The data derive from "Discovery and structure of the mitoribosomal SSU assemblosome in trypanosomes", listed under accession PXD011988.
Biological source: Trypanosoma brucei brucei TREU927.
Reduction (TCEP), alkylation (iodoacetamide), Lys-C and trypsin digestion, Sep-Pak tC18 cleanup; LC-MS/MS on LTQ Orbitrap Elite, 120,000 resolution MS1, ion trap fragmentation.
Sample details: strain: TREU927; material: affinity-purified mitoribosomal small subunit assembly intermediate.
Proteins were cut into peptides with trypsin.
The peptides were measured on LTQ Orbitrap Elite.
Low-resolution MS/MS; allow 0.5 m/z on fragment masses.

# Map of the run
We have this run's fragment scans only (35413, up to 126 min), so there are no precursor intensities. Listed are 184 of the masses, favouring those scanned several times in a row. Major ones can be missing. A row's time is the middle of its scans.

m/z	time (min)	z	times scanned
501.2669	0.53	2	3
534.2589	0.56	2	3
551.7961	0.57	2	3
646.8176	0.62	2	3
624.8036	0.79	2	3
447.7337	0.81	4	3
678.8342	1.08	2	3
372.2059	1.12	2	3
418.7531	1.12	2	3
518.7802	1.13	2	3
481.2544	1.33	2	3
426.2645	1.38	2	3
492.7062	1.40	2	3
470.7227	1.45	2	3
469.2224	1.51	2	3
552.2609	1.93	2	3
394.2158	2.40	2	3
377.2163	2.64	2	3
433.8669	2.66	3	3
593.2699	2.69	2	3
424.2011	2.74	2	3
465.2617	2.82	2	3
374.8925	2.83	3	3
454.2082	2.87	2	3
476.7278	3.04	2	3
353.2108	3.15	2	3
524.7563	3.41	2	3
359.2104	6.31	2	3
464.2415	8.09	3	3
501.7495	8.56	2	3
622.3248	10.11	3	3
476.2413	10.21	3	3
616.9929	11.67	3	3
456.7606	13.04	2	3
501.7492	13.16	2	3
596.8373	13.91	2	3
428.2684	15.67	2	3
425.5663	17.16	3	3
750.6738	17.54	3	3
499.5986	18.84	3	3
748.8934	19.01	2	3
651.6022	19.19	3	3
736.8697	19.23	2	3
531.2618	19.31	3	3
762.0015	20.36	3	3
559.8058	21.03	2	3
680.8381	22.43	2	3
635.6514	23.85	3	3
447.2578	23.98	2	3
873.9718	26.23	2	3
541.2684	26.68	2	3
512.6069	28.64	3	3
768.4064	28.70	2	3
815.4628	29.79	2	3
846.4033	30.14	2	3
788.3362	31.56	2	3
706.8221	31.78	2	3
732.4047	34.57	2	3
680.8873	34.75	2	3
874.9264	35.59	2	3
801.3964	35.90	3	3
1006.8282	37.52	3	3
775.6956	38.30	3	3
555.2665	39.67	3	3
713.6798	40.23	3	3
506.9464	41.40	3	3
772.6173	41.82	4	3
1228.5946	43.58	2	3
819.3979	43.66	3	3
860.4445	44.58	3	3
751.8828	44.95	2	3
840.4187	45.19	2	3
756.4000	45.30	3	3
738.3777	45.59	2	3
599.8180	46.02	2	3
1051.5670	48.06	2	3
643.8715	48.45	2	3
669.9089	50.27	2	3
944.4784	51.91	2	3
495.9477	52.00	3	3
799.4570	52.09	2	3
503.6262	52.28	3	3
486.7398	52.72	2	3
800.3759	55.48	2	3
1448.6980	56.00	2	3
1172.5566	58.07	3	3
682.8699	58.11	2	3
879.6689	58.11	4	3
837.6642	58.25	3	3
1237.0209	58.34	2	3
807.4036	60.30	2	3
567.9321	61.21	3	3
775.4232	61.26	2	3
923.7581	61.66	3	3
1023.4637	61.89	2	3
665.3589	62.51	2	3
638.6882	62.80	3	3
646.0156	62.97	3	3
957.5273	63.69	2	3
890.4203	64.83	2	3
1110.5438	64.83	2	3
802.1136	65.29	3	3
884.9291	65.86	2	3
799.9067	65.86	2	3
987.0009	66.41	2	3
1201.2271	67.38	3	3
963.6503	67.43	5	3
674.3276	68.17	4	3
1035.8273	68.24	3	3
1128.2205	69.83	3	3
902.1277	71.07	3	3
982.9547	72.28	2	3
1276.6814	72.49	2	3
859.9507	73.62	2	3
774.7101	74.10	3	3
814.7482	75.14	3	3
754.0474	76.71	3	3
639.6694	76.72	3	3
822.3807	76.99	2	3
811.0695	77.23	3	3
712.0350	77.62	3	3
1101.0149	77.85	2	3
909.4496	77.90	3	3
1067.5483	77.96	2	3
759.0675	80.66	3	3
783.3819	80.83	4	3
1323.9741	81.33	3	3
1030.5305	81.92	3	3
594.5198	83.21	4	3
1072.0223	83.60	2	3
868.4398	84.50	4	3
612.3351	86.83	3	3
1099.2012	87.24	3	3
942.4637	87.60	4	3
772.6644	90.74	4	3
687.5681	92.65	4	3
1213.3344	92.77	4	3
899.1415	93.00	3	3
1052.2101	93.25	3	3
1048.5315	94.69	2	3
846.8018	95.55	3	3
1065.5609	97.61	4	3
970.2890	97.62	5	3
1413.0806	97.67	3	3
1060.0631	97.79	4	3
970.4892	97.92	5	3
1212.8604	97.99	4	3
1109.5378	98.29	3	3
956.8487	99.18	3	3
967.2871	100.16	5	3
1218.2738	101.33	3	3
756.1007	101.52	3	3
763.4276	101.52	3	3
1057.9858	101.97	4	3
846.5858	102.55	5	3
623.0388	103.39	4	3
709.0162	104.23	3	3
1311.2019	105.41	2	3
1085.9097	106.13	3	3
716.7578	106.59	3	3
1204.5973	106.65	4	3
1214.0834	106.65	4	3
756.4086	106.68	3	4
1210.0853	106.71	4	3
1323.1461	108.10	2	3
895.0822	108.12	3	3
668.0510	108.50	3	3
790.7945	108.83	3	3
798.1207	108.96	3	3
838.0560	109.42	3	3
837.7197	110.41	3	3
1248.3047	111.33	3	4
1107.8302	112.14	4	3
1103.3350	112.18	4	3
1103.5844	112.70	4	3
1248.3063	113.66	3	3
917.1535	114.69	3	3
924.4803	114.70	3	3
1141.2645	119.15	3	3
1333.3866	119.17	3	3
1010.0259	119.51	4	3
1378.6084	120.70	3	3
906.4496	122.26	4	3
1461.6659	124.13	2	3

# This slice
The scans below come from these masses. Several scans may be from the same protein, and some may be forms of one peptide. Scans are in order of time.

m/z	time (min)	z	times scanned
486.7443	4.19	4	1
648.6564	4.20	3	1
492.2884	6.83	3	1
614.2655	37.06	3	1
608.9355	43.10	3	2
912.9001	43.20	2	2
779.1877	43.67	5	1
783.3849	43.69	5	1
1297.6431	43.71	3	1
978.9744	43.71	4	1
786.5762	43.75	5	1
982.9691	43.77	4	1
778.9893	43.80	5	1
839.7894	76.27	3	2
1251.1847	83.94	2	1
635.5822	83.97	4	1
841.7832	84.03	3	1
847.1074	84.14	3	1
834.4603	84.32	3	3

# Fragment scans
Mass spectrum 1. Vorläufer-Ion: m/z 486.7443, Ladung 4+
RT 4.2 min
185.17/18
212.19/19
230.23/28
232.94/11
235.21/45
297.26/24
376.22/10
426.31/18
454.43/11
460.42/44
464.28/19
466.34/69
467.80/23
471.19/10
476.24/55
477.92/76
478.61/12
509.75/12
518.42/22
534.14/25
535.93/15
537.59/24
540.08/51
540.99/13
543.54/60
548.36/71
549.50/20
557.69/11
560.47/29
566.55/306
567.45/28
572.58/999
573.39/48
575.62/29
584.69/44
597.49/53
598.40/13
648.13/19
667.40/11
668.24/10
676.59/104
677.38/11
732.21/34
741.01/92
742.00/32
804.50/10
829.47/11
Shortlist:
1. TKPHEGTGTSERDPYIR (very high, 99%)
Source protein: Uncharacterized protein (Tb11.47.0024, Q387C7)
Fragment matches:
230.23 → b_2
297.26 → b_5^2
518.42 → y_8^2
548.36 → y_4
549.50 → y_4 isotope
566.55 → y_15-H2O^3
572.58 → y_15^3
597.49 → y_10^2
676.59 → y_12^2
741.01 → y_13^2

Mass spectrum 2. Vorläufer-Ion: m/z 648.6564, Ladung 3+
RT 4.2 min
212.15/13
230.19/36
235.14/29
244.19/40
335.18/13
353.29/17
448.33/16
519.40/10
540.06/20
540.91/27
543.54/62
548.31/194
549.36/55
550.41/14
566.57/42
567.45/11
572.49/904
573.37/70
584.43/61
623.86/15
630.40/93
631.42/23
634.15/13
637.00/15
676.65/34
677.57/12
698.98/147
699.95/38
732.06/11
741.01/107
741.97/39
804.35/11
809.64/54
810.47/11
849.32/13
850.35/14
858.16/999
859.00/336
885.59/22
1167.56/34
The same neutral mass as scan 1, in a different charge state and at about the same time. The peaks in common include that scan's b_2, y_4, y_12^2, y_13^2 and y_15^3.
Shortlist:
1. TKPHEGTGTSERDPYIR (high, 90%)
Source protein: Uncharacterized protein (Tb11.47.0024, Q387C7)
Fragment matches:
230.19 → b_2
540.06 → y_14^3
548.31 → y_4
549.36 → y_4 isotope
572.49 → y_15^3
676.65 → y_12^2
698.98 → b_13^2
741.01 → y_13^2
809.64 → y_14^2
858.16 → y_15^2
885.59 → b_16^2

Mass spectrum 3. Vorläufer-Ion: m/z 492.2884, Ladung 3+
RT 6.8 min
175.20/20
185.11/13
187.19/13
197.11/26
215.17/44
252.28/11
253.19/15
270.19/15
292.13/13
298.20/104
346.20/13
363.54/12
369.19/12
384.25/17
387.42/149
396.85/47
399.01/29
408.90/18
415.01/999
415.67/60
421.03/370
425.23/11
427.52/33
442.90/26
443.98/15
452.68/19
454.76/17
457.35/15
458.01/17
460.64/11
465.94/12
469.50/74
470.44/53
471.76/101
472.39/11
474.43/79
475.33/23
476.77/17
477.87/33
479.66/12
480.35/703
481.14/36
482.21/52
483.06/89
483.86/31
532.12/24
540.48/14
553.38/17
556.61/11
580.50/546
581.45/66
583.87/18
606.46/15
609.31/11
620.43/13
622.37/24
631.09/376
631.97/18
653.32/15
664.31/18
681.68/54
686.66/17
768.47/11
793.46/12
Shortlist: unidentified

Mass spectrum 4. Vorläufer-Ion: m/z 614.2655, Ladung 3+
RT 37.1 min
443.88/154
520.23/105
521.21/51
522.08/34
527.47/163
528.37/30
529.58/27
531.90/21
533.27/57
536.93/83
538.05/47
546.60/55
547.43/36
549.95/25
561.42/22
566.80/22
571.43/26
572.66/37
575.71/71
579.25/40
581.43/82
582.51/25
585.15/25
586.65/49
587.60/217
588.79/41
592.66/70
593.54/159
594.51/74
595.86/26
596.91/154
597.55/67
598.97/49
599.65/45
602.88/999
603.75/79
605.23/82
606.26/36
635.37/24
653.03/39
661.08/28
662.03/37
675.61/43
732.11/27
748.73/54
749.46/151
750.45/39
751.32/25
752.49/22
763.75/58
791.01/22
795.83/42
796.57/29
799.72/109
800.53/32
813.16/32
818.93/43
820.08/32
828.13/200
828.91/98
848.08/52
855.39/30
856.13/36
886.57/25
Shortlist:
1. WGTM[Oxidation]NYWHNDTFPR (very high, 99%)
Source protein: Uncharacterized protein (Tb11.47.0024, Q387C7)
Fragment matches:
443.88 → y_7^2
520.23 → y_4
536.93 → y_8^2
635.37 → y_5
749.46 → y_6
750.45 → y_6 isotope
799.72 → y_12^2
828.13 → y_13^2

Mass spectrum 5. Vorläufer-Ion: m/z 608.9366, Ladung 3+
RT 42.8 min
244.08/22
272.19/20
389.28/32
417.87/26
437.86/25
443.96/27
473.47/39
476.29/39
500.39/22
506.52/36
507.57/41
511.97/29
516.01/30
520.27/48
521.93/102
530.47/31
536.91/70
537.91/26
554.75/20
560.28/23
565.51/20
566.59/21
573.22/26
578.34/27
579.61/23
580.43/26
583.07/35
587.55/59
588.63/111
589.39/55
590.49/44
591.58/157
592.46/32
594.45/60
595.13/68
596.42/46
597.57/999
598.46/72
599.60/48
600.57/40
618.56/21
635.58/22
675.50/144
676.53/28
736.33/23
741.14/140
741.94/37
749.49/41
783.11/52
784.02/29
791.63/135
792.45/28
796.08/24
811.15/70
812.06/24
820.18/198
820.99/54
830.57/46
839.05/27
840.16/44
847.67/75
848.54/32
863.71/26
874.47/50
Relative to scan 4, the neutral mass is about 15.99 Da lighter. The peaks in common include that scan's y_4 and y_6. Moved by the same mass, divided by the ion's charge: that scan's y_12^2 to 791.63, y_13^2 to 820.18.
Shortlist:
1. WGTMNYWHNDTFPR (very high, 99%)
Source protein: Uncharacterized protein (Tb11.47.0024, Q387C7)
Fragment matches:
244.08 → b_2
272.19 → y_2
476.29 → b_4
520.27 → y_4
521.93 → y_12-H2O^3
675.50 → y_10^2
741.14 → y_11^2
749.49 → y_6
791.63 → y_12^2
820.18 → y_13^2

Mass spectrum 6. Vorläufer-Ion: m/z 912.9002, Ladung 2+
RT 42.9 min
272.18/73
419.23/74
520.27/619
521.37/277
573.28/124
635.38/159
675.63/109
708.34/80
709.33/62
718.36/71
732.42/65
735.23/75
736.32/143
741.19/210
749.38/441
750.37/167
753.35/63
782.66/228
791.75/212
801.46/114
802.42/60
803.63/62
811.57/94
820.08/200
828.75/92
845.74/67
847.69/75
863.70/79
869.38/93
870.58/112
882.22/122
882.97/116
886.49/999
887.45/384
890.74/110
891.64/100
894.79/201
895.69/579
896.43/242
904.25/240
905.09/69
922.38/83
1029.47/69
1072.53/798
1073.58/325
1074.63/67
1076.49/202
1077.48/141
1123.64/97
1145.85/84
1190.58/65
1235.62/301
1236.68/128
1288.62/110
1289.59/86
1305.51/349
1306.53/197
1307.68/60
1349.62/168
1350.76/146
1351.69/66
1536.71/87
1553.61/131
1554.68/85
Same neutral mass as scan 5, at another charge and at about the same time. Shared peaks include that scan's y_2, y_4, y_6, y_10^2, y_11^2 and y_13^2.
Shortlist:
1. WGTMNYWHNDTFPR (very high, 99%)
Source protein: Uncharacterized protein (Tb11.47.0024, Q387C7)
Fragment matches:
272.18 → y_2
419.23 → y_3
520.27 → y_4
521.37 → y_4 isotope
573.28 → b_5-NH3
635.38 → y_5
675.63 → y_10^2
735.23 → b_6-H2O
736.32 → b_6-NH3
741.19 → y_11^2
749.38 → y_6
750.37 → y_6 isotope
753.35 → b_6
820.08 → y_13^2
869.38 → y_7-NH3
886.49 → y_7
887.45 → y_7 isotope
904.25 → precursor-H2O^2
922.38 → b_7-NH3
1072.53 → y_8
1073.58 → y_8 isotope
1076.49 → b_8
1077.48 → b_8 isotope
1190.58 → b_9
1235.62 → y_9
1236.68 → y_9 isotope
1305.51 → b_10
1306.53 → b_10 isotope
1349.62 → y_10
1350.76 → y_10 isotope
1536.71 → b_12-NH3
1553.61 → b_12
1554.68 → b_12 isotope

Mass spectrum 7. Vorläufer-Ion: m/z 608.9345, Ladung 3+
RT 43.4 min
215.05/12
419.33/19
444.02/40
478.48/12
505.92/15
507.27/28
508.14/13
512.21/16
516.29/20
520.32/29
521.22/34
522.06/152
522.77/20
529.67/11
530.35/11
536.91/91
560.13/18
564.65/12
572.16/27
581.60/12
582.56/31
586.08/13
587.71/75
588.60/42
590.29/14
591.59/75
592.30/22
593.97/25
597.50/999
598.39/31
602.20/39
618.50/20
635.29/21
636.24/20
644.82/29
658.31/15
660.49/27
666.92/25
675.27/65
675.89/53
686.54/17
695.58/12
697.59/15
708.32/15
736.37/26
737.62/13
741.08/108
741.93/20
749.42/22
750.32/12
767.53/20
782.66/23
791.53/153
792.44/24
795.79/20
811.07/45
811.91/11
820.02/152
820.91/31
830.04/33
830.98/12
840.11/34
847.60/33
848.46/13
Same neutral mass as scan 6, at another charge and at about the same time. Shared peaks include scan 6's y_4, y_5, y_6, y_10^2, y_11^2 and y_13^2.
Shortlist:
1. WGTMNYWHNDTFPR (very high, 99%)
Source protein: Uncharacterized protein (Tb11.47.0024, Q387C7)
Fragment matches:
520.32 → y_4
522.06 → y_12-H2O^3
536.91 → y_8^2
635.29 → y_5
675.27 → y_10^2
736.37 → b_6-NH3
741.08 → y_11^2
749.42 → y_6
750.32 → y_6 isotope
791.53 → y_12^2
820.02 → y_13^2

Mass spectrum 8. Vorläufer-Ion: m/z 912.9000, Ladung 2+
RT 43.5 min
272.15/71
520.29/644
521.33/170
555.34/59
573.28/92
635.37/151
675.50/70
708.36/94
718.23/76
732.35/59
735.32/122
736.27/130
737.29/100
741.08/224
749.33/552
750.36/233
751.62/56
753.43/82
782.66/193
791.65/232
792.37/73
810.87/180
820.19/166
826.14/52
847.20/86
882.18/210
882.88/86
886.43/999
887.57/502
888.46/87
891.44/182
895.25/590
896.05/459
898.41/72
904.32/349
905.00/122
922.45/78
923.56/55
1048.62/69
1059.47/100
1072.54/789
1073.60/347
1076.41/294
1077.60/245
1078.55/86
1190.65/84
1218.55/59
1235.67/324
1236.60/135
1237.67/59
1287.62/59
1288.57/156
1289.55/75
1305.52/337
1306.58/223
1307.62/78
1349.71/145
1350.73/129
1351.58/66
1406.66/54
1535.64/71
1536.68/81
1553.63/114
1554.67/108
Same precursor as scan 6. Shared peaks include that scan's y_6, y_7, y_8, y_9, y_10, y_10^2, y_11^2 and y_13^2.
Shortlist:
1. WGTMNYWHNDTFPR (very high, 99%)
Source protein: Uncharacterized protein (Tb11.47.0024, Q387C7)
Fragment matches:
272.15 → y_2
520.29 → y_4
521.33 → y_4 isotope
573.28 → b_5-NH3
635.37 → y_5
675.50 → y_10^2
732.35 → y_6-NH3
735.32 → b_6-H2O
736.27 → b_6-NH3
741.08 → y_11^2
749.33 → y_6
750.36 → y_6 isotope
753.43 → b_6
791.65 → y_12^2
810.87 → y_13-H2O^2
820.19 → y_13^2
886.43 → y_7
887.57 → y_7 isotope
904.32 → precursor-H2O^2
922.45 → b_7-NH3
923.56 → b_7-NH3 isotope
1059.47 → b_8-NH3
1072.54 → y_8
1073.60 → y_8 isotope
1076.41 → b_8
1077.60 → b_8 isotope
1218.55 → y_9-NH3
1235.67 → y_9
1236.60 → y_9 isotope
1287.62 → b_10-H2O
1288.57 → b_10-NH3
1289.55 → b_10-NH3 isotope
1305.52 → b_10
1306.58 → b_10 isotope
1349.71 → y_10
1350.73 → y_10 isotope
1406.66 → b_11
1535.64 → b_12-H2O
1536.68 → b_12-NH3
1553.63 → b_12
1554.67 → b_12 isotope

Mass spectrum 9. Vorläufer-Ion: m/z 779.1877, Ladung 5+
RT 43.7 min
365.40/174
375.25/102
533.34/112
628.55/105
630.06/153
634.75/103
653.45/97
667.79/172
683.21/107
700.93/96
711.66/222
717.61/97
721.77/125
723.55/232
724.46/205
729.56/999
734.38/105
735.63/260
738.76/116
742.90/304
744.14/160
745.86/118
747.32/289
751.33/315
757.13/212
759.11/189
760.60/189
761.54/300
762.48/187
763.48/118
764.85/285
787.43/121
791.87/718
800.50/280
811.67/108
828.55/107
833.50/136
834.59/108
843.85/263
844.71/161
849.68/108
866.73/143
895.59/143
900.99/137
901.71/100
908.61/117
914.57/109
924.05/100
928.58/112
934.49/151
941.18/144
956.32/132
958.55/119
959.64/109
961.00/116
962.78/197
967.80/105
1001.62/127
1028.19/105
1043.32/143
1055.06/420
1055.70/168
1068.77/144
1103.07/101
Shortlist:
1. IIC[Carbamidomethyl]GTHGAGIVAHQTAVNSSDNPMLSSVTTAAPAADLSR picked at isotope +1 (moderate, 80%)
2. IIC[Carbamidomethyl]GTHGAGIVAHQTAVNSSDN[Deamidated]PMLSSVTTAAPAADLSR (very low, 5%)
The extra dalton could be deamidation or an isotope peak.
Source protein: Uncharacterized protein (Tb11.47.0024, Q387C7)
Fragment matches (top candidate):
375.25 → y_3
729.56 → y_7
759.11 → b_15^2
800.50 → y_8
1055.06 → b_32^3

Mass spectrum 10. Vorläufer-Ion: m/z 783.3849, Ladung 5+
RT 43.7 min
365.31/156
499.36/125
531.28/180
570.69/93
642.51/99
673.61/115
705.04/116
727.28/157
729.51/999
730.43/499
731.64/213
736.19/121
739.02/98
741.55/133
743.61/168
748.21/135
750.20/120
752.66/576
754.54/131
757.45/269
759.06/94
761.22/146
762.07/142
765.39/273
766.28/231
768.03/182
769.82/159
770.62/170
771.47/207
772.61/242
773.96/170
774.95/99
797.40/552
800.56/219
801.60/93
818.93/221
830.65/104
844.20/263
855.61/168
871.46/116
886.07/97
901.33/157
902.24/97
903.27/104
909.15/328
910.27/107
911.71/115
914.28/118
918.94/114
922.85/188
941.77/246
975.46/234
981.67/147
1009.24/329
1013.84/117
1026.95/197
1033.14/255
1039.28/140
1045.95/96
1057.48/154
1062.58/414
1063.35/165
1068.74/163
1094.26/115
Shortlist: unassigned

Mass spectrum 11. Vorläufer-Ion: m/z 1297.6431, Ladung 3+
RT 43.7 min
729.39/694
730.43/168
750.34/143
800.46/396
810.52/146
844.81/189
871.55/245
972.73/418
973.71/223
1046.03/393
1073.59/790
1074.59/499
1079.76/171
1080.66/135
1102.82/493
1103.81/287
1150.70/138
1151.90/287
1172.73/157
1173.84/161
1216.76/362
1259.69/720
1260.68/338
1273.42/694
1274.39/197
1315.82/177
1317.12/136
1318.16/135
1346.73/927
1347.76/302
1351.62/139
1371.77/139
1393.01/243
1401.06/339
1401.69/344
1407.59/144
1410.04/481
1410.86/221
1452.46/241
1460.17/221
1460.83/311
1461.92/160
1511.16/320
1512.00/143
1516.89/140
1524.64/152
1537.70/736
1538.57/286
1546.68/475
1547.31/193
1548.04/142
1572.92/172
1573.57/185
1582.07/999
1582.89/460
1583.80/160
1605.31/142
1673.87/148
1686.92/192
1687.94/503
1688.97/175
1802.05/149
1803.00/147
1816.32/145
Shortlist:
1. IIC[Carbamidomethyl]GTHGAGIVAHQTAVNSSDNPMLSSVTTAAPAADLSR (very high, 99%)
Source protein: Uncharacterized protein (Tb11.47.0024, Q387C7)
Fragment matches:
729.39 → y_7
730.43 → y_7 isotope
800.46 → y_8
810.52 → b_8
871.55 → y_9
972.73 → y_10
973.71 → y_10 isotope
1073.59 → y_11
1074.59 → y_11 isotope
1102.82 → b_22^2 or y_22^2
1150.70 → b_12
1172.73 → y_12
1216.76 → b_24^2
1259.69 → y_13
1260.68 → y_13 isotope
1273.42 → b_25^2
1317.12 → b_26^2
1346.73 → y_14
1347.76 → y_14 isotope
1410.04 → b_28^2
1460.17 → b_29^2
1511.16 → b_30^2
1516.89 → b_15
1546.68 → b_31^2
1572.92 → b_32-H2O^2 or y_16-H2O
1582.07 → b_32^2
1605.31 → y_33^2
1673.87 → y_34^2
1686.92 → b_17
1687.94 → y_17
1688.97 → y_17 isotope
1802.05 → y_18
1803.00 → y_18 isotope

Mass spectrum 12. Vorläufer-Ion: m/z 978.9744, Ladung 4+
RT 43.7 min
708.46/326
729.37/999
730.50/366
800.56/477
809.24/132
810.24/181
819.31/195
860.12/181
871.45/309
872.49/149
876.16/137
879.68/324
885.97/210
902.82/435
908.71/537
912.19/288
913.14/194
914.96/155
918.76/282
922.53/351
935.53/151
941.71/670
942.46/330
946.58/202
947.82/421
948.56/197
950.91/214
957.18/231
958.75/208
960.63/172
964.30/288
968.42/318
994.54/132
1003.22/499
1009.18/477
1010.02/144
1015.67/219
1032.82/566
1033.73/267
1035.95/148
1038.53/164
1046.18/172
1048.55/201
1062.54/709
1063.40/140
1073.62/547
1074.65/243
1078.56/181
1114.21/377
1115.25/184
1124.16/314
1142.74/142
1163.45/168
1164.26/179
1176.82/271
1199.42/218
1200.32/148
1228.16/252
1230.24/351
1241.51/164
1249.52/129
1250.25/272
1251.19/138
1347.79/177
Shortlist: no peptide assigned

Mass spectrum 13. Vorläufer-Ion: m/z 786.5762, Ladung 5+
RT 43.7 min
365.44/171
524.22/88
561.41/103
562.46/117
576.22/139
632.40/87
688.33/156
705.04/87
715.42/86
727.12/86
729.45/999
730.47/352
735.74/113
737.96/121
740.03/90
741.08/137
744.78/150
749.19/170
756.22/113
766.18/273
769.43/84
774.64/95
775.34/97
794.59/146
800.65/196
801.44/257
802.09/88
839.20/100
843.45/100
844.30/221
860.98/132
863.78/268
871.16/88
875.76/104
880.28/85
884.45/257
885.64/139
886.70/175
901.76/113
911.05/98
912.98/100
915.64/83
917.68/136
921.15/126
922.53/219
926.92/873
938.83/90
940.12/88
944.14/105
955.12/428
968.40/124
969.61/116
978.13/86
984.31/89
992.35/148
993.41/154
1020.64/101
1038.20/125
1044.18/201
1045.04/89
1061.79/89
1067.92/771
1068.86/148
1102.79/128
Shortlist: no confident match

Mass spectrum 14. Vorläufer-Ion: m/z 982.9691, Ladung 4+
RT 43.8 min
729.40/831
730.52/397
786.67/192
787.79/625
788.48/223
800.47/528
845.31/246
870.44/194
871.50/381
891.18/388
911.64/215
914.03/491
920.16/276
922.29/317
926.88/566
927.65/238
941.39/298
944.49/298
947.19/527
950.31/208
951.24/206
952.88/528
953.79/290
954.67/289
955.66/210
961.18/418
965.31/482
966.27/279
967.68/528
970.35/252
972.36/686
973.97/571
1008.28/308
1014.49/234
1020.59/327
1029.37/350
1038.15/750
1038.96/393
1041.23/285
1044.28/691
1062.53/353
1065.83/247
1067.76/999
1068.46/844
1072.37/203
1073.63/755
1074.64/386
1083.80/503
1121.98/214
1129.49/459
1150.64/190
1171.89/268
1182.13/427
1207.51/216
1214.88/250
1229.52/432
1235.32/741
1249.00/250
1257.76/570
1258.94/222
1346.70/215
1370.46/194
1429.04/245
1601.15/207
Shortlist:
1. IIC[Carbamidomethyl]GTHGAGIVAHQTAVNSSDNPMLSSVTTAAPAADLSR with a calcium ion in place of two protons (+37.947 Da) (unlocalised) (low, 40%)
Source protein: Uncharacterized protein (Tb11.47.0024, Q387C7), if the peptide is right
Fragment matches:
729.40 → y_7
730.52 → y_7 isotope
800.47 → y_8
871.50 → y_9
920.16 → b_27^3
944.49 → b_19^2
972.36 → y_10
1067.76 → b_32^3
1073.63 → y_11
1074.64 → y_11 isotope
1121.98 → y_22^2 or b_22^2
1150.64 → b_12
1171.89 → y_23^2
1207.51 → y_24^2
1235.32 → y_37^3 or b_24^2
1257.76 → y_25^2
1346.70 → y_14
1429.04 → b_28^2
1601.15 → b_32^2

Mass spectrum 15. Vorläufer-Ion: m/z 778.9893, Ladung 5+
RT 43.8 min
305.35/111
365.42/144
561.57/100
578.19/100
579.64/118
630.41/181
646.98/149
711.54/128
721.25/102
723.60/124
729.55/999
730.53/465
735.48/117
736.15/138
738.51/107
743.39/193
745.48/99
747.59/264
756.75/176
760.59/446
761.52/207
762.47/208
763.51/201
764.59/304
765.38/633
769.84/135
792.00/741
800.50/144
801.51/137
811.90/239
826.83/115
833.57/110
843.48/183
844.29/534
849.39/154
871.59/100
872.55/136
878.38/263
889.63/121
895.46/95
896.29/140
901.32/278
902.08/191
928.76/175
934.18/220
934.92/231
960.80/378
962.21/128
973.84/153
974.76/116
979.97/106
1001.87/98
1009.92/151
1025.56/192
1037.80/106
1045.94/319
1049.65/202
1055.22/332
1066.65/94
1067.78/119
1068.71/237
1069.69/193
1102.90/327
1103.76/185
Same neutral mass as scan 11, at another charge and at about the same time. The peaks in common include scan 11's y_7, y_8 and y_9.
Shortlist:
1. IIC[Carbamidomethyl]GTHGAGIVAHQTAVNSSDNPMLSSVTTAAPAADLSR (high, 90%)
Source protein: Uncharacterized protein (Tb11.47.0024, Q387C7)
Fragment matches:
365.42 → y_7^2
729.55 → y_7
730.53 → y_7 isotope
800.50 → y_8
844.29 → b_17^2 or y_17^2
849.39 → b_9-H2O or b_25^3
871.59 → y_9
1045.94 → y_21^2 or b_21^2
1055.22 → b_32^3
1102.90 → y_22^2 or b_22^2

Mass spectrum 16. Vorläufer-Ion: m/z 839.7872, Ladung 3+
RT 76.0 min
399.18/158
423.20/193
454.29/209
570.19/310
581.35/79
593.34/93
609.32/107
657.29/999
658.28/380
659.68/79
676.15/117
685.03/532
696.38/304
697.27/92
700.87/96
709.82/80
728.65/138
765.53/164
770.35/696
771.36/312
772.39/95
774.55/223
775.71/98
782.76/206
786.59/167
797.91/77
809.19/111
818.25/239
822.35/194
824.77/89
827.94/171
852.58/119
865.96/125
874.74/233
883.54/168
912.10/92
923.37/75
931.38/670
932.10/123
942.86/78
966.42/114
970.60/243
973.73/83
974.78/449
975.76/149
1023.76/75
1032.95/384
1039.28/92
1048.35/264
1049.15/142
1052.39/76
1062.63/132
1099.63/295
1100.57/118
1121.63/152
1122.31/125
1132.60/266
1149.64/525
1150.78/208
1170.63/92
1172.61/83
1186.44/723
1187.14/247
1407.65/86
Shortlist:
1. KLLVPDVSPLSPTAESLLSM[Oxidation]FEK (very high, 99%)
Source protein: Uncharacterized protein (Tb11.47.0024, Q387C7)
Fragment matches:
423.20 → y_3
454.29 → b_4
570.19 → y_4
657.29 → y_5
658.28 → y_5 isotope
685.03 → y_12^2
700.87 → b_14-H2O^2
709.82 → b_14^2
728.65 → y_13^2
765.53 → b_7 or b_15-H2O^2
770.35 → y_6
771.36 → y_6 isotope
774.55 → b_15^2
818.25 → b_16^2
852.58 → b_8
874.74 → b_17^2
883.54 → y_7
931.38 → b_18^2
970.60 → y_8
974.78 → b_19^2
1032.95 → y_19^2
1039.28 → b_20-H2O^2
1048.35 → b_20^2
1062.63 → b_10
1099.63 → y_9
1100.57 → y_9 isotope
1121.63 → b_21^2
1149.64 → b_11
1150.78 → b_11 isotope
1170.63 → y_10
1186.44 → b_22^2

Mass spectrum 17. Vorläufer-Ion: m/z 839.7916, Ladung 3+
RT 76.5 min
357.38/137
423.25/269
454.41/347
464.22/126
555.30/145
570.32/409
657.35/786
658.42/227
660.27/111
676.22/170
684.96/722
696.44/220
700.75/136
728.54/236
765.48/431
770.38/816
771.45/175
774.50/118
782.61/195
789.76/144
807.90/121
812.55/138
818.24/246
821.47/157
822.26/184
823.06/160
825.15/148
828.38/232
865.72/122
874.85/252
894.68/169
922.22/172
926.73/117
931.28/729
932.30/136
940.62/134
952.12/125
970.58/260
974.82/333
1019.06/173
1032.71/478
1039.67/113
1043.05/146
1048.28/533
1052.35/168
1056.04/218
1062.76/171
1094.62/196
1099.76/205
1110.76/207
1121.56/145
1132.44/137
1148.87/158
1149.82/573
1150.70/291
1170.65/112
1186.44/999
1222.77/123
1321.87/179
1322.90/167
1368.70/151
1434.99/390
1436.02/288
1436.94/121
Same precursor as scan 16. Recurring here: that scan's y_4, y_5, y_6, y_8, y_10, y_12^2, y_13^2 and y_19^2.
Shortlist:
1. KLLVPDVSPLSPTAESLLSM[Oxidation]FEK (very high, 99%)
Source protein: Uncharacterized protein (Tb11.47.0024, Q387C7)
Fragment matches:
423.25 → y_3
454.41 → b_4
570.32 → y_4
657.35 → y_5
658.42 → y_5 isotope
684.96 → y_12^2
728.54 → y_13^2
765.48 → b_7
770.38 → y_6
771.45 → y_6 isotope
774.50 → b_15^2
818.24 → b_16^2
865.72 → b_17-H2O^2
874.85 → b_17^2
922.22 → b_18-H2O^2
926.73 → y_17^2
931.28 → b_18^2
970.58 → y_8
974.82 → b_19^2
1032.71 → y_19^2
1048.28 → b_20^2
1062.76 → b_10
1121.56 → b_21^2
1149.82 → b_11
1150.70 → b_11 isotope
1170.65 → y_10
1186.44 → b_22^2
1368.70 → y_12

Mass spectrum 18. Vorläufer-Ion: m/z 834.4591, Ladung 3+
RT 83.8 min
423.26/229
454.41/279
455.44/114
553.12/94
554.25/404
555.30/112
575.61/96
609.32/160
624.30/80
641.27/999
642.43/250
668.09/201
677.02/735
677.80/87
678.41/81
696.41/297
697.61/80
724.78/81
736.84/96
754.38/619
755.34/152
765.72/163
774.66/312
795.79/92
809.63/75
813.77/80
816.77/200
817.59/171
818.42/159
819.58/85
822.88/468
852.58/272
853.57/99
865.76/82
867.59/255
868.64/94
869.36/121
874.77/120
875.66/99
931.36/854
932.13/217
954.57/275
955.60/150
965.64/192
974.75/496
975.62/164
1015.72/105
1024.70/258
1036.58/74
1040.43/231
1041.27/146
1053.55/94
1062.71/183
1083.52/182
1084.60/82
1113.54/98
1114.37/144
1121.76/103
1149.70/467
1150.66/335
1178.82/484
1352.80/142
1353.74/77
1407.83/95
Against scan 16, the neutral mass is about 15.98 Da lighter. The peaks in common include that scan's b_8, b_10, b_11, b_15^2, b_17^2, b_18^2, b_19^2 and y_3. Shifted by that mass, divided by the ion's charge: scan 16's b_20^2 to 1040.43, b_21^2 to 1113.54, y_4 to 554.25, y_5 to 641.27, y_6 to 754.38.
Shortlist:
1. KLLVPDVSPLSPTAESLLSMFEK (very high, 99%)
Source protein: Uncharacterized protein (Tb11.47.0024, Q387C7)
Fragment matches:
423.26 → y_3
454.41 → b_4
455.44 → b_4 isotope
554.25 → y_4
555.30 → y_4 isotope
575.61 → b_11^2
624.30 → y_5-NH3
641.27 → y_5
642.43 → y_5 isotope
677.02 → y_12^2
754.38 → y_6
755.34 → y_6 isotope
774.66 → b_15^2
852.58 → b_8
853.57 → b_8 isotope
865.76 → b_17-H2O^2
867.59 → y_7
868.64 → y_7 isotope
874.77 → b_17^2
931.36 → b_18^2
954.57 → y_8
955.60 → y_8 isotope
965.64 → b_19-H2O^2
974.75 → b_19^2
1015.72 → y_19-H2O^2
1024.70 → y_19^2
1040.43 → b_20^2
1062.71 → b_10
1083.52 → y_9
1084.60 → y_9 isotope
1113.54 → b_21^2
1121.76 → y_21-H2O^2 or a_11
1149.70 → b_11
1150.66 → b_11 isotope
1352.80 → y_12
1353.74 → y_12 isotope

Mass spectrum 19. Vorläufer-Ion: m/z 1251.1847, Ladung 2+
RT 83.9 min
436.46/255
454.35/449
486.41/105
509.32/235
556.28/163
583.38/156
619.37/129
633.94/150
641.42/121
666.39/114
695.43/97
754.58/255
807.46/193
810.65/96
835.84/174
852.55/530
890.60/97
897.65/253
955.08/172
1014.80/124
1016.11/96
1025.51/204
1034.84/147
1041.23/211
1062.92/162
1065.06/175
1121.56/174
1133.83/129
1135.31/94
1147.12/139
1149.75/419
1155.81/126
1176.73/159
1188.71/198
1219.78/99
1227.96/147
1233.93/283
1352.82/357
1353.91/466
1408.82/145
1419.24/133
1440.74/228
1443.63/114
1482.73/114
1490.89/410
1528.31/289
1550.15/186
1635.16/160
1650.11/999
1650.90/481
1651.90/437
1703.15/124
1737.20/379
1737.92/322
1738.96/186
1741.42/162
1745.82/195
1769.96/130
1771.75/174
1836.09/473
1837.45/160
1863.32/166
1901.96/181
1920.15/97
The same neutral mass as scan 18, in a different charge state and at about the same time. Recurring here: that scan's b_4, b_8, b_10, b_11, y_5, y_6 and y_12.
Shortlist:
1. KLLVPDVSPLSPTAESLLSMFEK (high, 90%)
Source protein: Uncharacterized protein (Tb11.47.0024, Q387C7)
Fragment matches:
436.46 → b_4-H2O
454.35 → b_4
641.42 → y_5
666.39 → b_6
754.58 → y_6
852.55 → b_8
1034.84 → a_10
1062.92 → b_10
1149.75 → b_11
1352.82 → y_12
1635.16 → b_16
1650.11 → y_15
1737.20 → y_16
1836.09 → y_17

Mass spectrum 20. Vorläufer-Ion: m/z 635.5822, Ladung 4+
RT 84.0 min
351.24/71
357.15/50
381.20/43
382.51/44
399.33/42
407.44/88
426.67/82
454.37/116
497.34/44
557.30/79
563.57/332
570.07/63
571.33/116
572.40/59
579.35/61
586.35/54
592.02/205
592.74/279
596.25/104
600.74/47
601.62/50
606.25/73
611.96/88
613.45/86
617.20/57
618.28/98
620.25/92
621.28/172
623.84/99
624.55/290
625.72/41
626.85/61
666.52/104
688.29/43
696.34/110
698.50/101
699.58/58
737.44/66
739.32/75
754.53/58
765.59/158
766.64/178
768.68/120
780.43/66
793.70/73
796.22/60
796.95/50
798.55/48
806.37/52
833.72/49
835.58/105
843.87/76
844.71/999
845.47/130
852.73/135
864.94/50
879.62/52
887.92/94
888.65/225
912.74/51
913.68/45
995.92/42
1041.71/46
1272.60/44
Shortlist:
1. KLLVPDVSPLSPTAESLLSMFEK, carrying a calcium ion in place of two protons (+37.947 Da) at an undetermined site (low, 40%)
Source protein: Uncharacterized protein (Tb11.47.0024, Q387C7), if the peptide is right
Fragment matches:
454.37 → b_4
623.84 → b_12^2
666.52 → b_6
739.32 → y_13^2
765.59 → b_7
796.22 → y_14^2
835.58 → b_8-NH3 or y_15-H2O^2
844.71 → y_15^2
852.73 → b_8
887.92 → y_16^2

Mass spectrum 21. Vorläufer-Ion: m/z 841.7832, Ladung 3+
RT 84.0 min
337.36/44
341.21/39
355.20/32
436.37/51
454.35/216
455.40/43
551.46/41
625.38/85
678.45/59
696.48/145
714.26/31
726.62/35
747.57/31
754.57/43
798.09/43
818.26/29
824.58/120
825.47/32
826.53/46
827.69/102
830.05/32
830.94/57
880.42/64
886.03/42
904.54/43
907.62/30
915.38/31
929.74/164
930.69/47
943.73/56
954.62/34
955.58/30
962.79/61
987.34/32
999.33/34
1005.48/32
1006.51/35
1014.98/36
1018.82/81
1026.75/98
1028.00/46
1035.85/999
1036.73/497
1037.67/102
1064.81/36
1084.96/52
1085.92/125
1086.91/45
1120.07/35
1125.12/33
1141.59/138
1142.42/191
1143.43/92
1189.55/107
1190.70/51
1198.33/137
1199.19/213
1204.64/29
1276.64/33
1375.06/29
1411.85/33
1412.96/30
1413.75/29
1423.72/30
Relative to scan 18, this peptide measures about 21.97 Da heavier. Shared peaks include that scan's b_4, y_6 and y_8. Shifted by that mass, divided by the ion's charge: that scan's y_19^2 to 1035.85.
Shortlist:
1. KLLVPDVSPLSPTAESLLSMFEK with a sodium ion in place of a proton (+21.982 Da) (unlocalised) (high, 90%)
Source protein: Uncharacterized protein (Tb11.47.0024, Q387C7)
Fragment matches:
355.20 → b_3
436.37 → b_4-H2O
454.35 → b_4
455.40 → b_4 isotope
551.46 → b_5
747.57 → b_7-H2O
754.57 → y_6
824.58 → a_8
827.69 → y_15-H2O^2
929.74 → y_17^2
954.62 → y_8
1026.75 → y_19-H2O^2
1035.85 → y_19^2
1084.96 → y_20^2
1141.59 → y_21^2
1198.33 → y_22^2

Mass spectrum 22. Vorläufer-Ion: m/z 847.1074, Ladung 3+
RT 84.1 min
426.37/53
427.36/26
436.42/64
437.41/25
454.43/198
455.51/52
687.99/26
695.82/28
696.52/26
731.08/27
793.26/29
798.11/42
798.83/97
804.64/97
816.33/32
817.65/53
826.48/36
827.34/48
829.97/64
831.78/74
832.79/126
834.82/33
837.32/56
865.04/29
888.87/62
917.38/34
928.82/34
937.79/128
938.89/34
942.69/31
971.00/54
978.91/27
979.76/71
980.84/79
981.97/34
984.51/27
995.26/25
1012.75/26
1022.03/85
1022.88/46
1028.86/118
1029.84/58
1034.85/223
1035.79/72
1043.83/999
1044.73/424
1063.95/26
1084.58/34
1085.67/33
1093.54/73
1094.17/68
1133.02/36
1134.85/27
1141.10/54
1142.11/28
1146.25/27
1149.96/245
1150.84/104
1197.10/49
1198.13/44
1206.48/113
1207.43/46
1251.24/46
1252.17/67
Shortlist: unknown

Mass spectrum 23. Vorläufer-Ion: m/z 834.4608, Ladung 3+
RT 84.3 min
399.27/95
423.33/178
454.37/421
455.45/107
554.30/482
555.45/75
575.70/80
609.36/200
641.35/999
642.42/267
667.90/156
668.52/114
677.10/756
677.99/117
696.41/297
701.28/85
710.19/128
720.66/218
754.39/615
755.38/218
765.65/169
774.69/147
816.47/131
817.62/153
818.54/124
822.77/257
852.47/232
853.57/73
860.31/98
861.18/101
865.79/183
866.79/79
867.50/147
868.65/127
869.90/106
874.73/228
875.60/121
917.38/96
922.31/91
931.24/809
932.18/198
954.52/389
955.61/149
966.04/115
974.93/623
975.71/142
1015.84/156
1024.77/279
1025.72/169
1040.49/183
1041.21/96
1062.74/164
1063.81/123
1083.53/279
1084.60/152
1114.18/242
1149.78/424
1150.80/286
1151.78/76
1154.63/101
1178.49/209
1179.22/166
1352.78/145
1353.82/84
The same precursor as scan 18 and at about the same time. Shared peaks include scan 18's y_5, y_6, y_7, y_8, y_9, y_12, y_12^2 and y_19^2.
Shortlist:
1. KLLVPDVSPLSPTAESLLSMFEK (very high, 99%)
Source protein: Uncharacterized protein (Tb11.47.0024, Q387C7)
Fragment matches:
423.33 → y_3
454.37 → b_4
455.45 → b_4 isotope
554.30 → y_4
555.45 → y_4 isotope
575.70 → b_11^2
641.35 → y_5
642.42 → y_5 isotope
677.10 → y_12^2
710.19 → b_14^2
720.66 → y_13^2
754.39 → y_6
755.38 → y_6 isotope
765.65 → b_15-H2O^2 or b_7
774.69 → b_15^2
852.47 → b_8
853.57 → b_8 isotope
867.50 → y_7
874.73 → b_17^2
931.24 → b_18^2
954.52 → y_8
955.61 → y_8 isotope
974.93 → b_19^2
1024.77 → y_19^2
1062.74 → b_10
1063.81 → b_10 isotope
1083.53 → y_9
1084.60 → y_9 isotope
1149.78 → b_11
1150.80 → b_11 isotope
1154.63 → y_10
1352.78 → y_12
1353.82 → y_12 isotope

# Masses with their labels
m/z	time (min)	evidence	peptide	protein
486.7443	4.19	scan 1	TKPHEGTGTSERDPYIR	Uncharacterized protein (Q387C7)
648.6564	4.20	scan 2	TKPHEGTGTSERDPYIR	Uncharacterized protein (Q387C7)
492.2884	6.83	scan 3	unassigned	-
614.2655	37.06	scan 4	WGTM[Oxidation]NYWHNDTFPR	Uncharacterized protein (Q387C7)
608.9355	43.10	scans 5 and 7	WGTMNYWHNDTFPR	Uncharacterized protein (Q387C7)
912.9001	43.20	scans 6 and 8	WGTMNYWHNDTFPR	Uncharacterized protein (Q387C7)
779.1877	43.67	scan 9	IIC[Carbamidomethyl]GTHGAGIVAHQTAVNSSDNPMLSSVTTAAPAADLSR picked at isotope +1 (uncertain)	Uncharacterized protein (Q387C7)
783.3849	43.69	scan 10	unassigned	-
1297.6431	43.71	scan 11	IIC[Carbamidomethyl]GTHGAGIVAHQTAVNSSDNPMLSSVTTAAPAADLSR	Uncharacterized protein (Q387C7)
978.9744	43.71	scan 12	unassigned	-
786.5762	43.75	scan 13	unassigned	-
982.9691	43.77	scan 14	IIC[Carbamidomethyl]GTHGAGIVAHQTAVNSSDNPMLSSVTTAAPAADLSR and a calcium ion in place of two protons (+37.947 Da), position not fixed by the fragments (only a guess)	Uncharacterized protein (Q387C7), if the peptide is right
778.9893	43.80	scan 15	IIC[Carbamidomethyl]GTHGAGIVAHQTAVNSSDNPMLSSVTTAAPAADLSR	Uncharacterized protein (Q387C7)
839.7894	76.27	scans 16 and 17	KLLVPDVSPLSPTAESLLSM[Oxidation]FEK	Uncharacterized protein (Q387C7)
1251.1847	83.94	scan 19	KLLVPDVSPLSPTAESLLSMFEK	Uncharacterized protein (Q387C7)
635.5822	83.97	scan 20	KLLVPDVSPLSPTAESLLSMFEK with a calcium ion in place of two protons (+37.947 Da) (unlocalised) (only a guess)	Uncharacterized protein (Q387C7), if the peptide is right
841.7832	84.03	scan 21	KLLVPDVSPLSPTAESLLSMFEK + a sodium ion in place of a proton (+21.982 Da) (site open)	Uncharacterized protein (Q387C7)
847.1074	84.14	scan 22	unassigned	-
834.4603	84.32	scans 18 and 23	KLLVPDVSPLSPTAESLLSMFEK	Uncharacterized protein (Q387C7)

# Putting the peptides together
- Scans 1, 2, 4, 5, 6, 7, 8, 9, 11, 15, 16, 17, 18, 19, 21 and 23: 4 peptides of Uncharacterized protein (Tb11.47.0024, Q387C7). These scans cover residues 37-92, 127-140 and 147-169 of its 874 residues. Scans 14 and 20 may belong here too.